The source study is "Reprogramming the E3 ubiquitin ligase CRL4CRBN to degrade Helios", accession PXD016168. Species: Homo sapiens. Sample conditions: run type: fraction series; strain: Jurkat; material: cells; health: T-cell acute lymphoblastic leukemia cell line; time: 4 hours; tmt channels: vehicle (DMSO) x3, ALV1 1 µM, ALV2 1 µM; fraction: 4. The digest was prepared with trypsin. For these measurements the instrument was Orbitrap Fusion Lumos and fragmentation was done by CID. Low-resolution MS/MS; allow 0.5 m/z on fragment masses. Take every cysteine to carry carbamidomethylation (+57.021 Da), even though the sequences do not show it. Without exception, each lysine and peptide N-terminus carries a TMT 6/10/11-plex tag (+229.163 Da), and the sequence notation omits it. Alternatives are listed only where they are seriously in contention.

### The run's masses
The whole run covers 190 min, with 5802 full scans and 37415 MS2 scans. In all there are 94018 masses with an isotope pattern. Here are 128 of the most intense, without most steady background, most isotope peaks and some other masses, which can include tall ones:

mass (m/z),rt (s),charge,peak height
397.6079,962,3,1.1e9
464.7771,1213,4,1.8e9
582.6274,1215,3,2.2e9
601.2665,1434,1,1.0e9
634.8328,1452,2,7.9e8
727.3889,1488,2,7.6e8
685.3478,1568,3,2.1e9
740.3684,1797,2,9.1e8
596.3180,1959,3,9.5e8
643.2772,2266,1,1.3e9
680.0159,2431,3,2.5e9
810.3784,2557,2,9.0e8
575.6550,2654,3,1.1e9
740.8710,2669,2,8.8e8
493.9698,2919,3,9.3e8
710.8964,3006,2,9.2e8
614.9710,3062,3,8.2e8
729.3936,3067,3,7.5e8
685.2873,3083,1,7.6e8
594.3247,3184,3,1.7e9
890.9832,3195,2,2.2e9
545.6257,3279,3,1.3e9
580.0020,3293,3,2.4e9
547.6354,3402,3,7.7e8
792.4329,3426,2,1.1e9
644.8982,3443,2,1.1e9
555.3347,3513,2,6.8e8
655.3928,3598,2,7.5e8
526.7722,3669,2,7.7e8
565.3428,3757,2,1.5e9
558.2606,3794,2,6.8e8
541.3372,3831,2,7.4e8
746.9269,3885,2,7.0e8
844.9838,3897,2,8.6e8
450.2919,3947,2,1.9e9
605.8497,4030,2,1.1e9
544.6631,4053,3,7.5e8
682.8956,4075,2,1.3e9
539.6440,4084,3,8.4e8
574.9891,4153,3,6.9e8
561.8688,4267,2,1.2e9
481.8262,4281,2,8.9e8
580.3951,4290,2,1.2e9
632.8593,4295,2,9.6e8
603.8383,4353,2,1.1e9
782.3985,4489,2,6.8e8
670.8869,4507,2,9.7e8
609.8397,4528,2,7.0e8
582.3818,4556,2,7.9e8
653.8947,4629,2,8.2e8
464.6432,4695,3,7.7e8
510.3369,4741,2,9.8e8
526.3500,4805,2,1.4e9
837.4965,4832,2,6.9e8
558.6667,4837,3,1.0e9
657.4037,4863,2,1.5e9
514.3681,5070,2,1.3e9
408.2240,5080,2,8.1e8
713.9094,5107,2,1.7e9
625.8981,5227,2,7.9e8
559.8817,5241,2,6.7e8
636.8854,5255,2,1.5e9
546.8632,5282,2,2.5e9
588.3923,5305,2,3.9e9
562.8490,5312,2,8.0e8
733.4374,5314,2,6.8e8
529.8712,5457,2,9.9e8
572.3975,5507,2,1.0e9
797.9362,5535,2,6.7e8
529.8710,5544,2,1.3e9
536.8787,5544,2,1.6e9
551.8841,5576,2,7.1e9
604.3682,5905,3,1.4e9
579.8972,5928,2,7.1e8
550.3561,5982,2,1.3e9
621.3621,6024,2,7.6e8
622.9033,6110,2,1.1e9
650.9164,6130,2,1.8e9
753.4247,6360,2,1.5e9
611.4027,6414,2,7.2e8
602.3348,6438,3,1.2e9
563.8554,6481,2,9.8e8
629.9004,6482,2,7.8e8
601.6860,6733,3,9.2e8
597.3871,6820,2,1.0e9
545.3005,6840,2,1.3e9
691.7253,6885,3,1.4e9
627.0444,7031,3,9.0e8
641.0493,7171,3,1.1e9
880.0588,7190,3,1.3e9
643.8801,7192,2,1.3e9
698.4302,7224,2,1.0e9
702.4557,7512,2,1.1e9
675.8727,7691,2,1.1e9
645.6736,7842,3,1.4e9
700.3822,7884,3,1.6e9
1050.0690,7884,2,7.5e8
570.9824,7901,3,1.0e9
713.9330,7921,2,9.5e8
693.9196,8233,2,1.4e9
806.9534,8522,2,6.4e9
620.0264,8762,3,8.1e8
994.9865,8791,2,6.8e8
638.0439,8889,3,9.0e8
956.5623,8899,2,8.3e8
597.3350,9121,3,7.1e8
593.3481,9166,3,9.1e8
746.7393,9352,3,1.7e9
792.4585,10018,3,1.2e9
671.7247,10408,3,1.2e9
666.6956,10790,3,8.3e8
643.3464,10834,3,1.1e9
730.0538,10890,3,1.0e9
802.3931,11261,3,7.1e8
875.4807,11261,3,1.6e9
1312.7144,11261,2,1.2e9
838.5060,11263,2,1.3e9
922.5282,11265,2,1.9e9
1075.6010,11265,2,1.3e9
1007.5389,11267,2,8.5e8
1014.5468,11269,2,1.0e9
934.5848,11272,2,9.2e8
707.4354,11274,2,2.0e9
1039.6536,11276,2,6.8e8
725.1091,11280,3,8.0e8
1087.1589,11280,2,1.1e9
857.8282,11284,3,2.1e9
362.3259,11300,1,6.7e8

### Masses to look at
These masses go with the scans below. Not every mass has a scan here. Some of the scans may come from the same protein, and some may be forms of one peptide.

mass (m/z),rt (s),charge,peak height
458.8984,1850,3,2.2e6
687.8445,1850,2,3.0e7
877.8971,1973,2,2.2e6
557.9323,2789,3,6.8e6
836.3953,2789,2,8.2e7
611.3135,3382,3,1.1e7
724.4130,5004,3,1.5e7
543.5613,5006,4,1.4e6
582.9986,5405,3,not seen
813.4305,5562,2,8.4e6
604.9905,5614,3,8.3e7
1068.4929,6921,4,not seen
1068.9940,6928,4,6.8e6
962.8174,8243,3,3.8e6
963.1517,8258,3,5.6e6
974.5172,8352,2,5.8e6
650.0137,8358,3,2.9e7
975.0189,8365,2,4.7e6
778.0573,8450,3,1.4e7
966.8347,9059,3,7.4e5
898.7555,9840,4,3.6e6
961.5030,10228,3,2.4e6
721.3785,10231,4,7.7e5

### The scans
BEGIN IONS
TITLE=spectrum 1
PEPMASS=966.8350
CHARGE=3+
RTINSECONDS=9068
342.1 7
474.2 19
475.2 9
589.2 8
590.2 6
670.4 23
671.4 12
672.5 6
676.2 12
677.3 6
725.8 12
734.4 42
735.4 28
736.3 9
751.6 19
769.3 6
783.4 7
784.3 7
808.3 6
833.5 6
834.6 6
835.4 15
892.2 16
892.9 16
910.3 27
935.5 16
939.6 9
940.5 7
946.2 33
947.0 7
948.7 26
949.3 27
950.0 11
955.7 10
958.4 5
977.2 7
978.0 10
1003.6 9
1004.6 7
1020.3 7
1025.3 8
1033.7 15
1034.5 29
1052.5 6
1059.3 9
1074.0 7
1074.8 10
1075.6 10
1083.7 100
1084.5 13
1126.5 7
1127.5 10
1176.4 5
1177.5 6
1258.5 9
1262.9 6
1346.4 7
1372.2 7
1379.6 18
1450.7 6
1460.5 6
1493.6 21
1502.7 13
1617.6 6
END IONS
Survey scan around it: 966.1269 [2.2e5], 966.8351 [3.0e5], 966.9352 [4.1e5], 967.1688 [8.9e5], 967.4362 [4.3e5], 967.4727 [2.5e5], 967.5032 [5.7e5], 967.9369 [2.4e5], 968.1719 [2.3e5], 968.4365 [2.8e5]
Peptide candidates:
1) FQYDIVGHSGDGYNIGLVPM(+15.99)NK, probability 90%
Fragment assignments:
734.4	y4
946.2	y6
1034.5	b7-H2O
948.7	b15++
892.2	b14++
1033.7	b17++
725.8	y11++
1258.5	b9-H2O
939.6	b15-H2O++
1003.6	y7
977.2	b16++
1004.6	y7 isotope
1052.5	b7
1450.7	y11
833.5	y5

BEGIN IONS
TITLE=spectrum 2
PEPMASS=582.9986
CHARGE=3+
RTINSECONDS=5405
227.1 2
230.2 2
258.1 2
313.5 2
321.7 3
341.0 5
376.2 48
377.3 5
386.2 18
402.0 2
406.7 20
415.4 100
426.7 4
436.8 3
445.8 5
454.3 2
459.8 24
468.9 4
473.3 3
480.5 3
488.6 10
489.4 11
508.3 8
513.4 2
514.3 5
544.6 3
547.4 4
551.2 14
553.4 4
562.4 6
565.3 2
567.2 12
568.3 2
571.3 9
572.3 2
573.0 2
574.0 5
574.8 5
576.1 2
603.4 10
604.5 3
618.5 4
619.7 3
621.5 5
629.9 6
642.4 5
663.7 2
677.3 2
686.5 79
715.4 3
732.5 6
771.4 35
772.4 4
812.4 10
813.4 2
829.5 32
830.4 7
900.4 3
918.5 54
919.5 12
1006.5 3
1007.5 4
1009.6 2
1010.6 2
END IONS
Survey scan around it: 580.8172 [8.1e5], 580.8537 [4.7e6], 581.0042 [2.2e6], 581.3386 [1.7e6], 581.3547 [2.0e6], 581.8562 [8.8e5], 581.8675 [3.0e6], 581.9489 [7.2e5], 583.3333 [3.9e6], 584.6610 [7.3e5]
Peptide candidates:
1) NGIQEFPENIK, probability 99%
Fragment assignments:
415.4	y5++
686.5	b10++
918.5	b6
376.2	y1
771.4	b5
829.5	y5
459.8	b6++
406.7	y5-NH3++ or y5-H2O++
386.2	b5++
919.5	b6 isotope
489.4	y2
488.6	y6++
812.4	y5-NH3
603.4	y3
508.3	b7++
830.4	y5 isotope
629.9	b9++
732.5	y4
642.4	b4
514.3	b3
772.4	b5 isotope
553.4	y7++
604.5	y3 isotope
715.4	y4-NH3
813.4	y5-NH3 isotope

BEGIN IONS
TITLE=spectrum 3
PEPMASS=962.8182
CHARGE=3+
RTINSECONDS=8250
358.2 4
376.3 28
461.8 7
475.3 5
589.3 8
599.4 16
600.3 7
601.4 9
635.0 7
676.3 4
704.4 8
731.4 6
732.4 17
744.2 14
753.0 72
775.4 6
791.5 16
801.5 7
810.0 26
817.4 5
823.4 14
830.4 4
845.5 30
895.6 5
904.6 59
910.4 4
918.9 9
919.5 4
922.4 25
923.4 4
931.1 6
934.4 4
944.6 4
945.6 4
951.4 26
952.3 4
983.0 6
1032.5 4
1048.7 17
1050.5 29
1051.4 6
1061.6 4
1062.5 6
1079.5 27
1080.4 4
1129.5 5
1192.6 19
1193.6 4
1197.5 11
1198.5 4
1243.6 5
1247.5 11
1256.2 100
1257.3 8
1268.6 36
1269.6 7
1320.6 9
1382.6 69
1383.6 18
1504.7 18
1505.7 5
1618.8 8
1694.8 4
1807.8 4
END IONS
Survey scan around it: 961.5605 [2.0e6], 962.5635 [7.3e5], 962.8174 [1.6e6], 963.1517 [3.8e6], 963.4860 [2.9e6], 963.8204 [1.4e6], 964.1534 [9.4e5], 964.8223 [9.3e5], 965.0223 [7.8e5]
Peptide candidates:
1) ESETFVQFANPSQLQCSDNVK, probability 99%
Fragment assignments:
1256.2	b20++
753.0	y11++
1382.6	b10
904.6	b14++
1268.6	b9
845.5	y13++
1050.5	b7
376.3	y1
1079.5	y7
810.0	y12++
951.4	y6
922.4	b6
1192.6	y8
1504.7	y11
1383.6	b10 isotope
1048.7	b16++
599.4	b8++
791.5	y5
744.2	y11-H2O++ or y11-NH3++
823.4	b5
1197.5	b8 or b19-H2O++
918.9	y14++
1320.6	y9
1618.8	y12
704.4	y4
589.3	y3
1269.6	b9 isotope
1062.5	y7-NH3
1051.4	b7 isotope
731.4	b11-H2O++
983.0	y15++
1505.7	y11 isotope
895.6	b14-H2O++
475.3	y2
923.4	b6 isotope
1694.8	b13
676.3	b4
1080.4	y7 isotope
952.3	y6 isotope
1193.6	y8 isotope
1807.8	b14
1061.6	y7-H2O
934.4	y6-NH3
358.2	y1-H2O

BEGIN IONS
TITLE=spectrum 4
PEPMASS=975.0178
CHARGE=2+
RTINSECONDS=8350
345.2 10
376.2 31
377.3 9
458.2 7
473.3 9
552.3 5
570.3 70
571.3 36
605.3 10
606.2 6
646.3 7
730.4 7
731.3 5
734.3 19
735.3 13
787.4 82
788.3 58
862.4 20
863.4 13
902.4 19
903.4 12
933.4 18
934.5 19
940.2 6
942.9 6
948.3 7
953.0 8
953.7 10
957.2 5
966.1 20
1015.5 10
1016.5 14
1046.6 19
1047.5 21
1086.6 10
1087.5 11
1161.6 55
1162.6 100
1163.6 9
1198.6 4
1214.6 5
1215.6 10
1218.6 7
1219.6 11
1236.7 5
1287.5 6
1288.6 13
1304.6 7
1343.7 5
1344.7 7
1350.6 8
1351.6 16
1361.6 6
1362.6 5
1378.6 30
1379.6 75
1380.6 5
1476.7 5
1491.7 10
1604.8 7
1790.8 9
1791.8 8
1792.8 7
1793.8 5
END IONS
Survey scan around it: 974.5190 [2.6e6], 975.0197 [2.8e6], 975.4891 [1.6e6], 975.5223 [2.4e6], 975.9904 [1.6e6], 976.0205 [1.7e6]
Peptide candidates:
1) DLFEQALDGCPPK at M+1, probability 95%
Fragment assignments:
787.4	y5
570.3	y3
1161.6	b8
376.2	y1
1378.6	b10
862.4	b5
734.3	b4
902.4	y6
1046.6	b7
933.4	b6
863.4	b5 isotope
903.4	y6 isotope
605.3	b3
1015.5	y7
1086.6	y8
345.2	b1
377.3	y1 isotope
473.3	y2
1350.6	a10
730.4	y4
1218.6	b9
458.2	b2
1361.6	b10-NH3
1214.6	y9
1362.6	b10-NH3 isotope
1343.7	y10
552.3	y3-H2O

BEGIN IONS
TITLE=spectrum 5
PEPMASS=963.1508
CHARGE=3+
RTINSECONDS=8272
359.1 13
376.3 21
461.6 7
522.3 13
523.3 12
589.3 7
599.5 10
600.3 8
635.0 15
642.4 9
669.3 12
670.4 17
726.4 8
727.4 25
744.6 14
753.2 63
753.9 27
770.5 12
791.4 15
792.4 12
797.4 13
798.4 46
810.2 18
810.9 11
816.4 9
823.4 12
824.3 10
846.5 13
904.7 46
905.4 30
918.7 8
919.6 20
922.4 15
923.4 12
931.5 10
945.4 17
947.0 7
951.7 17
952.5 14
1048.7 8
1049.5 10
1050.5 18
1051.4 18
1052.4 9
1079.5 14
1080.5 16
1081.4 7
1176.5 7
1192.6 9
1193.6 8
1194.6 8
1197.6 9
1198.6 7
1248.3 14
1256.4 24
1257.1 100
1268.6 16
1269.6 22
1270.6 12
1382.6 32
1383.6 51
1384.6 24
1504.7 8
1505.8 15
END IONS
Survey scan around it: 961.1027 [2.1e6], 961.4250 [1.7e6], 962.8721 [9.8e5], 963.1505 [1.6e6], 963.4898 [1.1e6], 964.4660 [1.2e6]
Peptide candidates:
1) ESETFVQFANPSQLQCSDNVK at M+1, probability 95%
Fragment assignments:
753.2	y11++
904.7	b14++
1382.6	b10
376.3	y1
1050.5	b7
810.2	y12++
1268.6	b9
791.4	y5
922.4	b6
1079.5	y7
359.1	b1
823.4	b5
1192.6	y8
1197.6	b8
1048.7	b16++
1504.7	y11
1193.6	y8 isotope
1198.6	b8 isotope
589.3	y3

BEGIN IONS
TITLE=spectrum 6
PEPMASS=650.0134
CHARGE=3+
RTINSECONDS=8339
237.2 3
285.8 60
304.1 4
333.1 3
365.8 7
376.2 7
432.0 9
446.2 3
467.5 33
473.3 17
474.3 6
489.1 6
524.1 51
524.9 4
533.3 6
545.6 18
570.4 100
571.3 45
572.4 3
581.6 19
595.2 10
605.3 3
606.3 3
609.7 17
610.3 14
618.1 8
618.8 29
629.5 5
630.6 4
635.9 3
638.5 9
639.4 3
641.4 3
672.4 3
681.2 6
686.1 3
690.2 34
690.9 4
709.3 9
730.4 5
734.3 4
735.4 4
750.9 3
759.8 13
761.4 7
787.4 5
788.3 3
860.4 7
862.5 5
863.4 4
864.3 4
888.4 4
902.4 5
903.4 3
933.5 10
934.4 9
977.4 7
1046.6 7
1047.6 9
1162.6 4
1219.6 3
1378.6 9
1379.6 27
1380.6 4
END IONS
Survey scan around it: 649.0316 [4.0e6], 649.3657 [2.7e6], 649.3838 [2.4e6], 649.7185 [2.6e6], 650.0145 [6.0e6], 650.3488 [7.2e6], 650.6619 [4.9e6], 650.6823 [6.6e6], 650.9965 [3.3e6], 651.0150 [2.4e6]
Peptide candidates:
1) DLFEQALDGCPPK, probability 99%
Fragment assignments:
570.4	y3
285.8	y3++
524.1	b7++
571.3	y3 isotope
690.2	b10++
467.5	b6++
581.6	b8++
473.3	y2
609.7	b9++
933.5	b6
432.0	b5++
1378.6	b10
365.8	y4++
376.2	y1
1046.6	b7
474.3	y2 isotope
730.4	y4
787.4	y5
862.5	b5
902.4	y6
734.3	b4
605.3	b3
903.4	y6 isotope
788.3	y5 isotope
237.2	y2++
672.4	y10++

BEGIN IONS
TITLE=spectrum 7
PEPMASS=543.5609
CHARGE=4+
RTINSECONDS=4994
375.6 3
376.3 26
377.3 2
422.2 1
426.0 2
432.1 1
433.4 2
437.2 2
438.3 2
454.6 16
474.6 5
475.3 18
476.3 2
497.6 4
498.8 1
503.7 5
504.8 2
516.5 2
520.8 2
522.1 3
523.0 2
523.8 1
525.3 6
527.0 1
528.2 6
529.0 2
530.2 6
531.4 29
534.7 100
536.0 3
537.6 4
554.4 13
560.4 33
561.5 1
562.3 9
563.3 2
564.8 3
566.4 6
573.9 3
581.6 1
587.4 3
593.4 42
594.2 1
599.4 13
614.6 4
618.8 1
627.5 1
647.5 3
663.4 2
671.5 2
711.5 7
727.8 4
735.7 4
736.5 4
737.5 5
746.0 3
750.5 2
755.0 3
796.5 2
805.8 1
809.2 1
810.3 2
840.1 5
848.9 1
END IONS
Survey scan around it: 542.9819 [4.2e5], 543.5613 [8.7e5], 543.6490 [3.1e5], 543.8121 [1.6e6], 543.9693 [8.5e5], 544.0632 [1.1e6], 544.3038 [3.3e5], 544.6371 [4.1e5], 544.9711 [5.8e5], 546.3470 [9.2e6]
Peptide candidates:
1) SRPFTVAASFQSTSVK, probability 99%
Fragment assignments:
376.3	y1
475.3	y2
562.3	y3
476.3	y2 isotope
377.3	y1 isotope
563.3	y3 isotope

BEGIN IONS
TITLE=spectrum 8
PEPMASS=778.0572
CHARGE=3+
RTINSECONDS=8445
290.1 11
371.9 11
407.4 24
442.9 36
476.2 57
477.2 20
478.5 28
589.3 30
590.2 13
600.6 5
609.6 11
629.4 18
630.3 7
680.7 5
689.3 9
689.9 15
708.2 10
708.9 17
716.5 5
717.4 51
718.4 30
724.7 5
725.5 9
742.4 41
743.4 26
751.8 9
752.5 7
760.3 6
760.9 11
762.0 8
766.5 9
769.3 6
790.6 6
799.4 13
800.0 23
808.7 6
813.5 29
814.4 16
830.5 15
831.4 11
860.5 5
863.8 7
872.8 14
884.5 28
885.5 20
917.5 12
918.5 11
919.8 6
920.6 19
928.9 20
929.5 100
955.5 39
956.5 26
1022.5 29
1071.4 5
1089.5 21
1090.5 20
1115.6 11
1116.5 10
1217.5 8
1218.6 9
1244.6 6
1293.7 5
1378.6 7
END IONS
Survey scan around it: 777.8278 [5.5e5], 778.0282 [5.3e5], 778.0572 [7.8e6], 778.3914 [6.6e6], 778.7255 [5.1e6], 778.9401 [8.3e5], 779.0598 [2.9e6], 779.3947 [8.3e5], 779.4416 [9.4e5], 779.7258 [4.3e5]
Peptide candidates:
1) DGNLIAAACQN(+0.98)GSIQIWDR, probability 95%
Fragment assignments:
476.2	y3
717.4	y5
742.4	b5
955.5	b8
442.9	b7++
718.4	y5 isotope
589.3	y4
1022.5	b17++
813.5	b6
884.5	b7
1089.5	y9
477.2	y3 isotope
885.5	b7 isotope
928.9	b16++
629.4	b4
814.4	b6 isotope
830.5	y6
872.8	b15++
799.4	b14-H2O++
590.2	y4 isotope
917.5	y7
290.1	y2
609.6	y10++
371.9	b5++
1115.6	b9
708.2	b12++
689.3	y11++
1217.5	y10
630.3	b4 isotope
808.7	b14++
760.3	y13++
724.7	y12++

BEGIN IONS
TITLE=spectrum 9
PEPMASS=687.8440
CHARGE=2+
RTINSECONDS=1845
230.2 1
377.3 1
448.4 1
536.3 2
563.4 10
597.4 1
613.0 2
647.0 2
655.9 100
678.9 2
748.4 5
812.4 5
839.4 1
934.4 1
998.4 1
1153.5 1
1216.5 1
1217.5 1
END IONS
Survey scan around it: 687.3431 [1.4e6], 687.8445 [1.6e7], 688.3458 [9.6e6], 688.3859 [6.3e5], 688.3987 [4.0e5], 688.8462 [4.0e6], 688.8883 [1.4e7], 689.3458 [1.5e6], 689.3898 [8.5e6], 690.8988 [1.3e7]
Peptide candidates:
1) FADM(+15.99)ECK, probability 90%
Fragment assignments:
563.4	b3
812.4	y4
536.3	y2
377.3	b1
448.4	b2
839.4	b5

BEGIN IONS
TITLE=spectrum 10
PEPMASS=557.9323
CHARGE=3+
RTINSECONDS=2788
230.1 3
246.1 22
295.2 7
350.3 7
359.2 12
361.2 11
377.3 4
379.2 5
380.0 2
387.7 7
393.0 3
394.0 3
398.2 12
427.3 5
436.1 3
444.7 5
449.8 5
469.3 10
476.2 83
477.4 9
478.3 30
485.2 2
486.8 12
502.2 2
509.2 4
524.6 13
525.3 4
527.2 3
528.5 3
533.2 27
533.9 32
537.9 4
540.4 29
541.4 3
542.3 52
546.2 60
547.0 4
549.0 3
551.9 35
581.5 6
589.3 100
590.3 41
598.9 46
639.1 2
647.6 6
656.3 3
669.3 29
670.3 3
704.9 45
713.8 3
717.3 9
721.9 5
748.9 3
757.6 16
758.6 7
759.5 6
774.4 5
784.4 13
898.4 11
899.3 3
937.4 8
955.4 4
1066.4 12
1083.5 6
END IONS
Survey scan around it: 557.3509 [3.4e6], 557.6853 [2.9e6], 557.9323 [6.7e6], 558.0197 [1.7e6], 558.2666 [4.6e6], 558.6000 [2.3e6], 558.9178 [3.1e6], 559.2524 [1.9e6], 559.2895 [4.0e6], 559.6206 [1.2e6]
Peptide candidates:
1) FYEDNGQLDDAR, probability 99%
Fragment assignments:
589.3	y5
476.2	y4
542.3	b7++
598.9	b8++
704.9	b10-H2O++
590.3	y5 isotope
551.9	precursor-H2O+++
478.3	b6++
669.3	b3
540.4	b2
533.2	b7-H2O++
246.1	y2
784.4	b4
359.2	y6++
898.4	b5
361.2	y3
469.3	b6-H2O++
477.4	y4 isotope
717.3	y6
387.7	y7++
295.2	y5++
1083.5	b7
774.4	y7
444.7	y8++
955.4	b6
377.3	b1
899.3	b5 isotope
670.3	b3 isotope
656.3	b9++
541.4	b2 isotope
502.2	y9++

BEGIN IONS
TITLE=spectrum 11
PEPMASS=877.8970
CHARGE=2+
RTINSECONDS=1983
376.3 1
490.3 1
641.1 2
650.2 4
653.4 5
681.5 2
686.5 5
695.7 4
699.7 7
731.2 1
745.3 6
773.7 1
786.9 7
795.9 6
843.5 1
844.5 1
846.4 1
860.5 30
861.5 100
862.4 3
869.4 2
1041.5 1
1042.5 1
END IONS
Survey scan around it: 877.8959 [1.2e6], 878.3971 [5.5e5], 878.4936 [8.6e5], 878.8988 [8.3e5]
Peptide candidates:
1) QAHDSGTDTSCVTF, probability 85%
2) other, probability 15%
Fragment assignments:
699.7	y13++
653.4	a4
1041.5	b8

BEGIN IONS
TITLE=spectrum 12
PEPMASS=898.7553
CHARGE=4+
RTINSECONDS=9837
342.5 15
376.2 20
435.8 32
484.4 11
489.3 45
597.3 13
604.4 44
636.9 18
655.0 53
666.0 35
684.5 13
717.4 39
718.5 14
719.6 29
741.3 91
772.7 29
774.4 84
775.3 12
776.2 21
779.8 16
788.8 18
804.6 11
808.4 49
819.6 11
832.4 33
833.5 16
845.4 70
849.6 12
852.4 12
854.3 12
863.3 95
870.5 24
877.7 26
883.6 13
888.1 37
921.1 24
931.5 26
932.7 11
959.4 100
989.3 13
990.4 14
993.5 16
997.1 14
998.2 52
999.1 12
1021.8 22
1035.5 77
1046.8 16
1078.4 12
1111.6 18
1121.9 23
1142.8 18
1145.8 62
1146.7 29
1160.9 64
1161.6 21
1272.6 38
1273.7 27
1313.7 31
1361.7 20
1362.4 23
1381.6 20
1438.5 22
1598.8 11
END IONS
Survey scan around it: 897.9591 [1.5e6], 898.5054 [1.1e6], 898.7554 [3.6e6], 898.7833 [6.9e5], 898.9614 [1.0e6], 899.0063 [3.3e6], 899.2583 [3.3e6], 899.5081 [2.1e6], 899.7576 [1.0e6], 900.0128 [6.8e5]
Peptide candidates:
1) PKWPPEDEISKPEVPEDVDLDLK, probability 99%
Fragment assignments:
959.4	b19+++
741.3	b13+++
774.4	b14+++
1035.5	b21+++
1160.9	b14++
655.0	b7++
998.2	b11++
489.3	y2
604.4	y3
717.4	y4
1272.6	y9
888.1	b17+++
666.0	b11+++
832.4	y5
435.8	b3++
1313.7	y19++
719.6	b8++
931.5	y6
921.1	b18+++
870.5	b3
1438.5	b19++
1021.8	y14++
776.2	b9++
376.2	y1
1361.7	y20++
636.9	y9++
1111.6	b13++
1142.8	y16++
1046.8	b12++
833.5	y5 isotope
718.5	y4 isotope
997.1	b20+++
597.3	b6++
684.5	b2
849.6	b16+++
1078.4	y15++
819.6	b10++
932.7	y6 isotope
484.4	b4++

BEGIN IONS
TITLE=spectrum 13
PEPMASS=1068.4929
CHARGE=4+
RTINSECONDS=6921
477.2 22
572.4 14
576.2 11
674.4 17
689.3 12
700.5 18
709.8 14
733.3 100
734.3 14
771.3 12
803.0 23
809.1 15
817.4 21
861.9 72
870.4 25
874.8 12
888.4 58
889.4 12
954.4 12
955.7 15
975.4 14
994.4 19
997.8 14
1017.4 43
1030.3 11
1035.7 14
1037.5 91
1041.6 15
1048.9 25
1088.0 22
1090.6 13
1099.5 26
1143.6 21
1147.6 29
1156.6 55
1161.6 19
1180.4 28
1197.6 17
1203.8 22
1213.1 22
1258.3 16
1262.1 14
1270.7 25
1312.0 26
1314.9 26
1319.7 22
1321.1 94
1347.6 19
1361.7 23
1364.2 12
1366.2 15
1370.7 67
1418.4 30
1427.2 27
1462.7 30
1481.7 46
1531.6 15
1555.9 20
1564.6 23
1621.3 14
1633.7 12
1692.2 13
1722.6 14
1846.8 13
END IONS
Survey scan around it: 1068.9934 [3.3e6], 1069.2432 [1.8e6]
Peptide candidates:
1) QENSTVEGSGEALVTDLHTPVEDTCNDLCHPGFQER, probability 98%
Fragment assignments:
733.3	y6
1321.1	y22++
1037.5	y27+++ or y17++
888.4	b6
1156.6	y19++
1017.4	b7
1462.7	y25++
1180.4	b30+++
1427.2	y24++
1099.5	b19++
1312.0	y22-H2O++
1048.9	b18++
870.4	y7
1270.7	y21++
1564.6	b27++
1088.0	y18++
1319.7	b23++
1213.1	y20++
1143.6	y9
817.4	y13++
1555.9	y27++ or b27-H2O++
1161.6	b9
1347.6	b11
1197.6	b21++
674.4	b11++
809.1	y20+++
1531.6	b13
734.3	y6 isotope
1621.3	b28++
975.4	y25+++
1846.8	b16 or b32++
1692.2	y30++ or b29-H2O++
1090.6	b19-H2O++
889.4	b6 isotope
1633.7	y13
771.3	b5-H2O or y19+++
1030.3	y8

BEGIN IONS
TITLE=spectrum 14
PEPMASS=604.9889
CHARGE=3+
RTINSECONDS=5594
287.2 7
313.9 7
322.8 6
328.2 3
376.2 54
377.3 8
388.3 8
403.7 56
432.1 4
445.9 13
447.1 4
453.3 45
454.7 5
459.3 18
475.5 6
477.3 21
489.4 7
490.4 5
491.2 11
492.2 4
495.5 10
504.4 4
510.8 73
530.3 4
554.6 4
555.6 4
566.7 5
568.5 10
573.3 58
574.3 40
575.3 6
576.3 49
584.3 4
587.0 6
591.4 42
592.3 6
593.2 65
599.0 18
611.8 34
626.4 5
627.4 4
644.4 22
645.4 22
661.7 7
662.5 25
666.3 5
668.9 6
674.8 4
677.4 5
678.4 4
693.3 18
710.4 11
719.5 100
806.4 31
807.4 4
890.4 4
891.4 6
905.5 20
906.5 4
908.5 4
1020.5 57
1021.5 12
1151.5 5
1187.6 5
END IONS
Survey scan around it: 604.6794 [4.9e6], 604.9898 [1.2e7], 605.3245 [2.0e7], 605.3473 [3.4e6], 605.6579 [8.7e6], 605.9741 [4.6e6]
Peptide candidates:
1) GDQYIVDMANTK, probability 99%
Fragment assignments:
719.5	b11++
510.8	b7++
573.3	y3-H2O
1020.5	b7
403.7	b5++
376.2	y1
576.3	b8++
453.3	b6++
591.4	y3
611.8	b9++
806.4	b5
662.5	y4
644.4	y4-H2O
477.3	y2
905.5	b6
693.3	b4
599.0	precursor-H2O+++
459.3	y2-H2O
445.9	y6-H2O++
1021.5	b7 isotope
710.4	b11-H2O++
495.5	y7-H2O++
377.3	y1 isotope
287.2	b1
891.4	y6-NH3
668.9	b10++
592.3	y3 isotope
454.7	y6++
1151.5	b8
530.3	b3
807.4	b5 isotope
504.4	y7++
906.5	b6 isotope
908.5	y6

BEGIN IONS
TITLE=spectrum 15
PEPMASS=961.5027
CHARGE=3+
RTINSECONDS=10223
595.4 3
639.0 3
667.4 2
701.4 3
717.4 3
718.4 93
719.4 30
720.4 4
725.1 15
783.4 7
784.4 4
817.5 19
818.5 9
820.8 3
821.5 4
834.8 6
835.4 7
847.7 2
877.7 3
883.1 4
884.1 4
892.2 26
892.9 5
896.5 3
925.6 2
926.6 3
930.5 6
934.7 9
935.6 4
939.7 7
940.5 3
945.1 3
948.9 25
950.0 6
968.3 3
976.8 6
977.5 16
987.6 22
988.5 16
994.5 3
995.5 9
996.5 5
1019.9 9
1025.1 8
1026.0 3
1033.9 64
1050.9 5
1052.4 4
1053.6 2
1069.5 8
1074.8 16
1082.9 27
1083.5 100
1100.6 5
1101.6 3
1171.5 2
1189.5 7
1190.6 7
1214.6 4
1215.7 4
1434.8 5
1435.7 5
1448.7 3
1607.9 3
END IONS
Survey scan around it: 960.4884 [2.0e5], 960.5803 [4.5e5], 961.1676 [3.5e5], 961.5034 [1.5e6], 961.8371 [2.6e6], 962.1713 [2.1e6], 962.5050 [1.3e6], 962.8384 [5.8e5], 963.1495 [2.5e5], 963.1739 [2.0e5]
Compared with scan 1, this peptide measures about 16.00 Da lighter. The peaks in common include scan 1's b14++, b15++ and b17++. Moved by the same mass: scan 1's y4 to 718.4, y5 to 817.5, y6 to 930.5, y7 to 987.6, y11 to 1434.8.
Peptide candidates:
1) FQYDIVGHSGDGYNIGLVPMNK, probability 99%
Fragment assignments:
1083.5	b18++
718.4	y4
1033.9	b17++
719.4	y4 isotope
892.2	b14++
948.9	b15++
987.6	y7
817.5	y5
988.5	y7 isotope
725.1	b11++
818.5	y5 isotope
995.5	b6
783.4	b4
834.8	b13++
930.5	y6
996.5	b6 isotope
1100.6	y8
1435.7	y11 isotope
1434.8	y11
784.4	b4 isotope
1214.6	y9
896.5	b5
595.4	b8++
1101.6	y8 isotope
1448.7	b11
667.4	b10++

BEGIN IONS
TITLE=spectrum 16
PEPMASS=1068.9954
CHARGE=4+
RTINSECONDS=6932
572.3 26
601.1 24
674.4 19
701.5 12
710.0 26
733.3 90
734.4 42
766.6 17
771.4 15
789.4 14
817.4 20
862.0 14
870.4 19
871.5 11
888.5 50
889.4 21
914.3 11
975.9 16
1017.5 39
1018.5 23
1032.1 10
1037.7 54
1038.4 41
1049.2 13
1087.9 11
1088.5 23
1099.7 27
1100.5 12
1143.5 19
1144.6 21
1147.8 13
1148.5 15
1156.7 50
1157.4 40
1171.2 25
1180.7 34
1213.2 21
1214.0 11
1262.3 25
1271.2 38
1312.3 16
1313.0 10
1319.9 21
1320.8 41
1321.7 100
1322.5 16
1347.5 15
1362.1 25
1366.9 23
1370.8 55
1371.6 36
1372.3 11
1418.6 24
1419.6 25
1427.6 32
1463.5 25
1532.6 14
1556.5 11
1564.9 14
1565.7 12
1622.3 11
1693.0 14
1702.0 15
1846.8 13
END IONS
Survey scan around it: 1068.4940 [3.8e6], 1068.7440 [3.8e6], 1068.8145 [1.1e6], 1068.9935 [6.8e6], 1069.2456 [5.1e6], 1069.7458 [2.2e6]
Peptide candidates:
1) QENSTVEGSGEALVTDLHTPVEDTCNDLCHPGFQER at M+2, probability 98%
Fragment assignments:
733.3	y6
1370.8	y23++
1037.7	y27+++ or y17++
1156.7	y19++
888.5	b6
734.4	y6 isotope
1320.8	y22++
1017.5	b7
1180.7	b30+++
1427.6	y24++
1099.7	b19++
710.0	b12++
1419.6	b12 isotope
601.1	b3
1418.6	b12
1018.5	b7 isotope
1088.5	y18++
1319.9	b23++
1213.2	y20++
1144.6	b9-NH3
889.4	b6 isotope
817.4	y13++
1143.5	y9
870.4	y7
1347.5	b11
771.4	b5-H2O or y19+++
1532.6	y12
789.4	b5
1564.9	b27++
1049.2	b18++
1846.8	b16 or b32++
871.5	y7 isotope
914.3	y23+++

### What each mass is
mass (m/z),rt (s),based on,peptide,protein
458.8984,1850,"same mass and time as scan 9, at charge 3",FADM(+15.99)ECK,XAB2
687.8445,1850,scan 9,FADM(+15.99)ECK,XAB2
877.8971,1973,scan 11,QAHDSGTDTSCVTF,WDR70
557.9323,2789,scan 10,FYEDNGQLDDAR,XAB2
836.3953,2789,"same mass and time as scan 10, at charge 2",FYEDNGQLDDAR,XAB2
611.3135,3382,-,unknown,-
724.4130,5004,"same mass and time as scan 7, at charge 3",SRPFTVAASFQSTSVK,LIMA1
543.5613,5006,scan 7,SRPFTVAASFQSTSVK,LIMA1
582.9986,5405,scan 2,NGIQEFPENIK,ERBIN
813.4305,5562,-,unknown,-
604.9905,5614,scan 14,GDQYIVDMANTK,WDR70
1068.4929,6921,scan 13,QENSTVEGSGEALVTDLHTPVEDTCNDLCHPGFQER,ZNF292
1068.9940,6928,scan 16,QENSTVEGSGEALVTDLHTPVEDTCNDLCHPGFQER at M+2,ZNF292
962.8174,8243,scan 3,ESETFVQFANPSQLQCSDNVK,ZNF292
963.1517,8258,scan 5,ESETFVQFANPSQLQCSDNVK at M+1,ZNF292
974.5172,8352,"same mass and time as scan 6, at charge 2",DLFEQALDGCPPK,XAB2
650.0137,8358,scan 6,DLFEQALDGCPPK,XAB2
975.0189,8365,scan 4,DLFEQALDGCPPK at M+1,XAB2
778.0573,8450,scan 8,DGNLIAAACQN(+0.98)GSIQIWDR,WDR70
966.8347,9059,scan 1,FQYDIVGHSGDGYNIGLVPM(+15.99)NK,VWA8
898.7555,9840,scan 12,PKWPPEDEISKPEVPEDVDLDLK,LIMA1
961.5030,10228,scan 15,FQYDIVGHSGDGYNIGLVPMNK,VWA8
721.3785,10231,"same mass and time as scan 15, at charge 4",FQYDIVGHSGDGYNIGLVPMNK,VWA8

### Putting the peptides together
- Scans 3, 5, 13 and 16: 2 peptides of Zinc finger protein 292 (ZNF292, O60281). These scans cover residues 954-989 and 2647-2667 of its 2723 residues.
- Scans 4, 6, 9 and 10: 3 peptides of Pre-mRNA-splicing factor SYF1 (XAB2, Q9HCS7). These scans cover residues 404-415, 578-590 and 671-677 of its 855 residues.
- Scans 7 and 12: 2 peptides of LIM domain and actin-binding protein 1 (LIMA1, Q9UHB6). These scans cover residues 554-576 and 588-603 of its 759 residues.
- Scans 8, 11 and 14: 3 peptides of WD repeat-containing protein 70 (WDR70, Q9NW82). These scans cover residues 269-280, 343-361 and 373-386 of its 654 residues.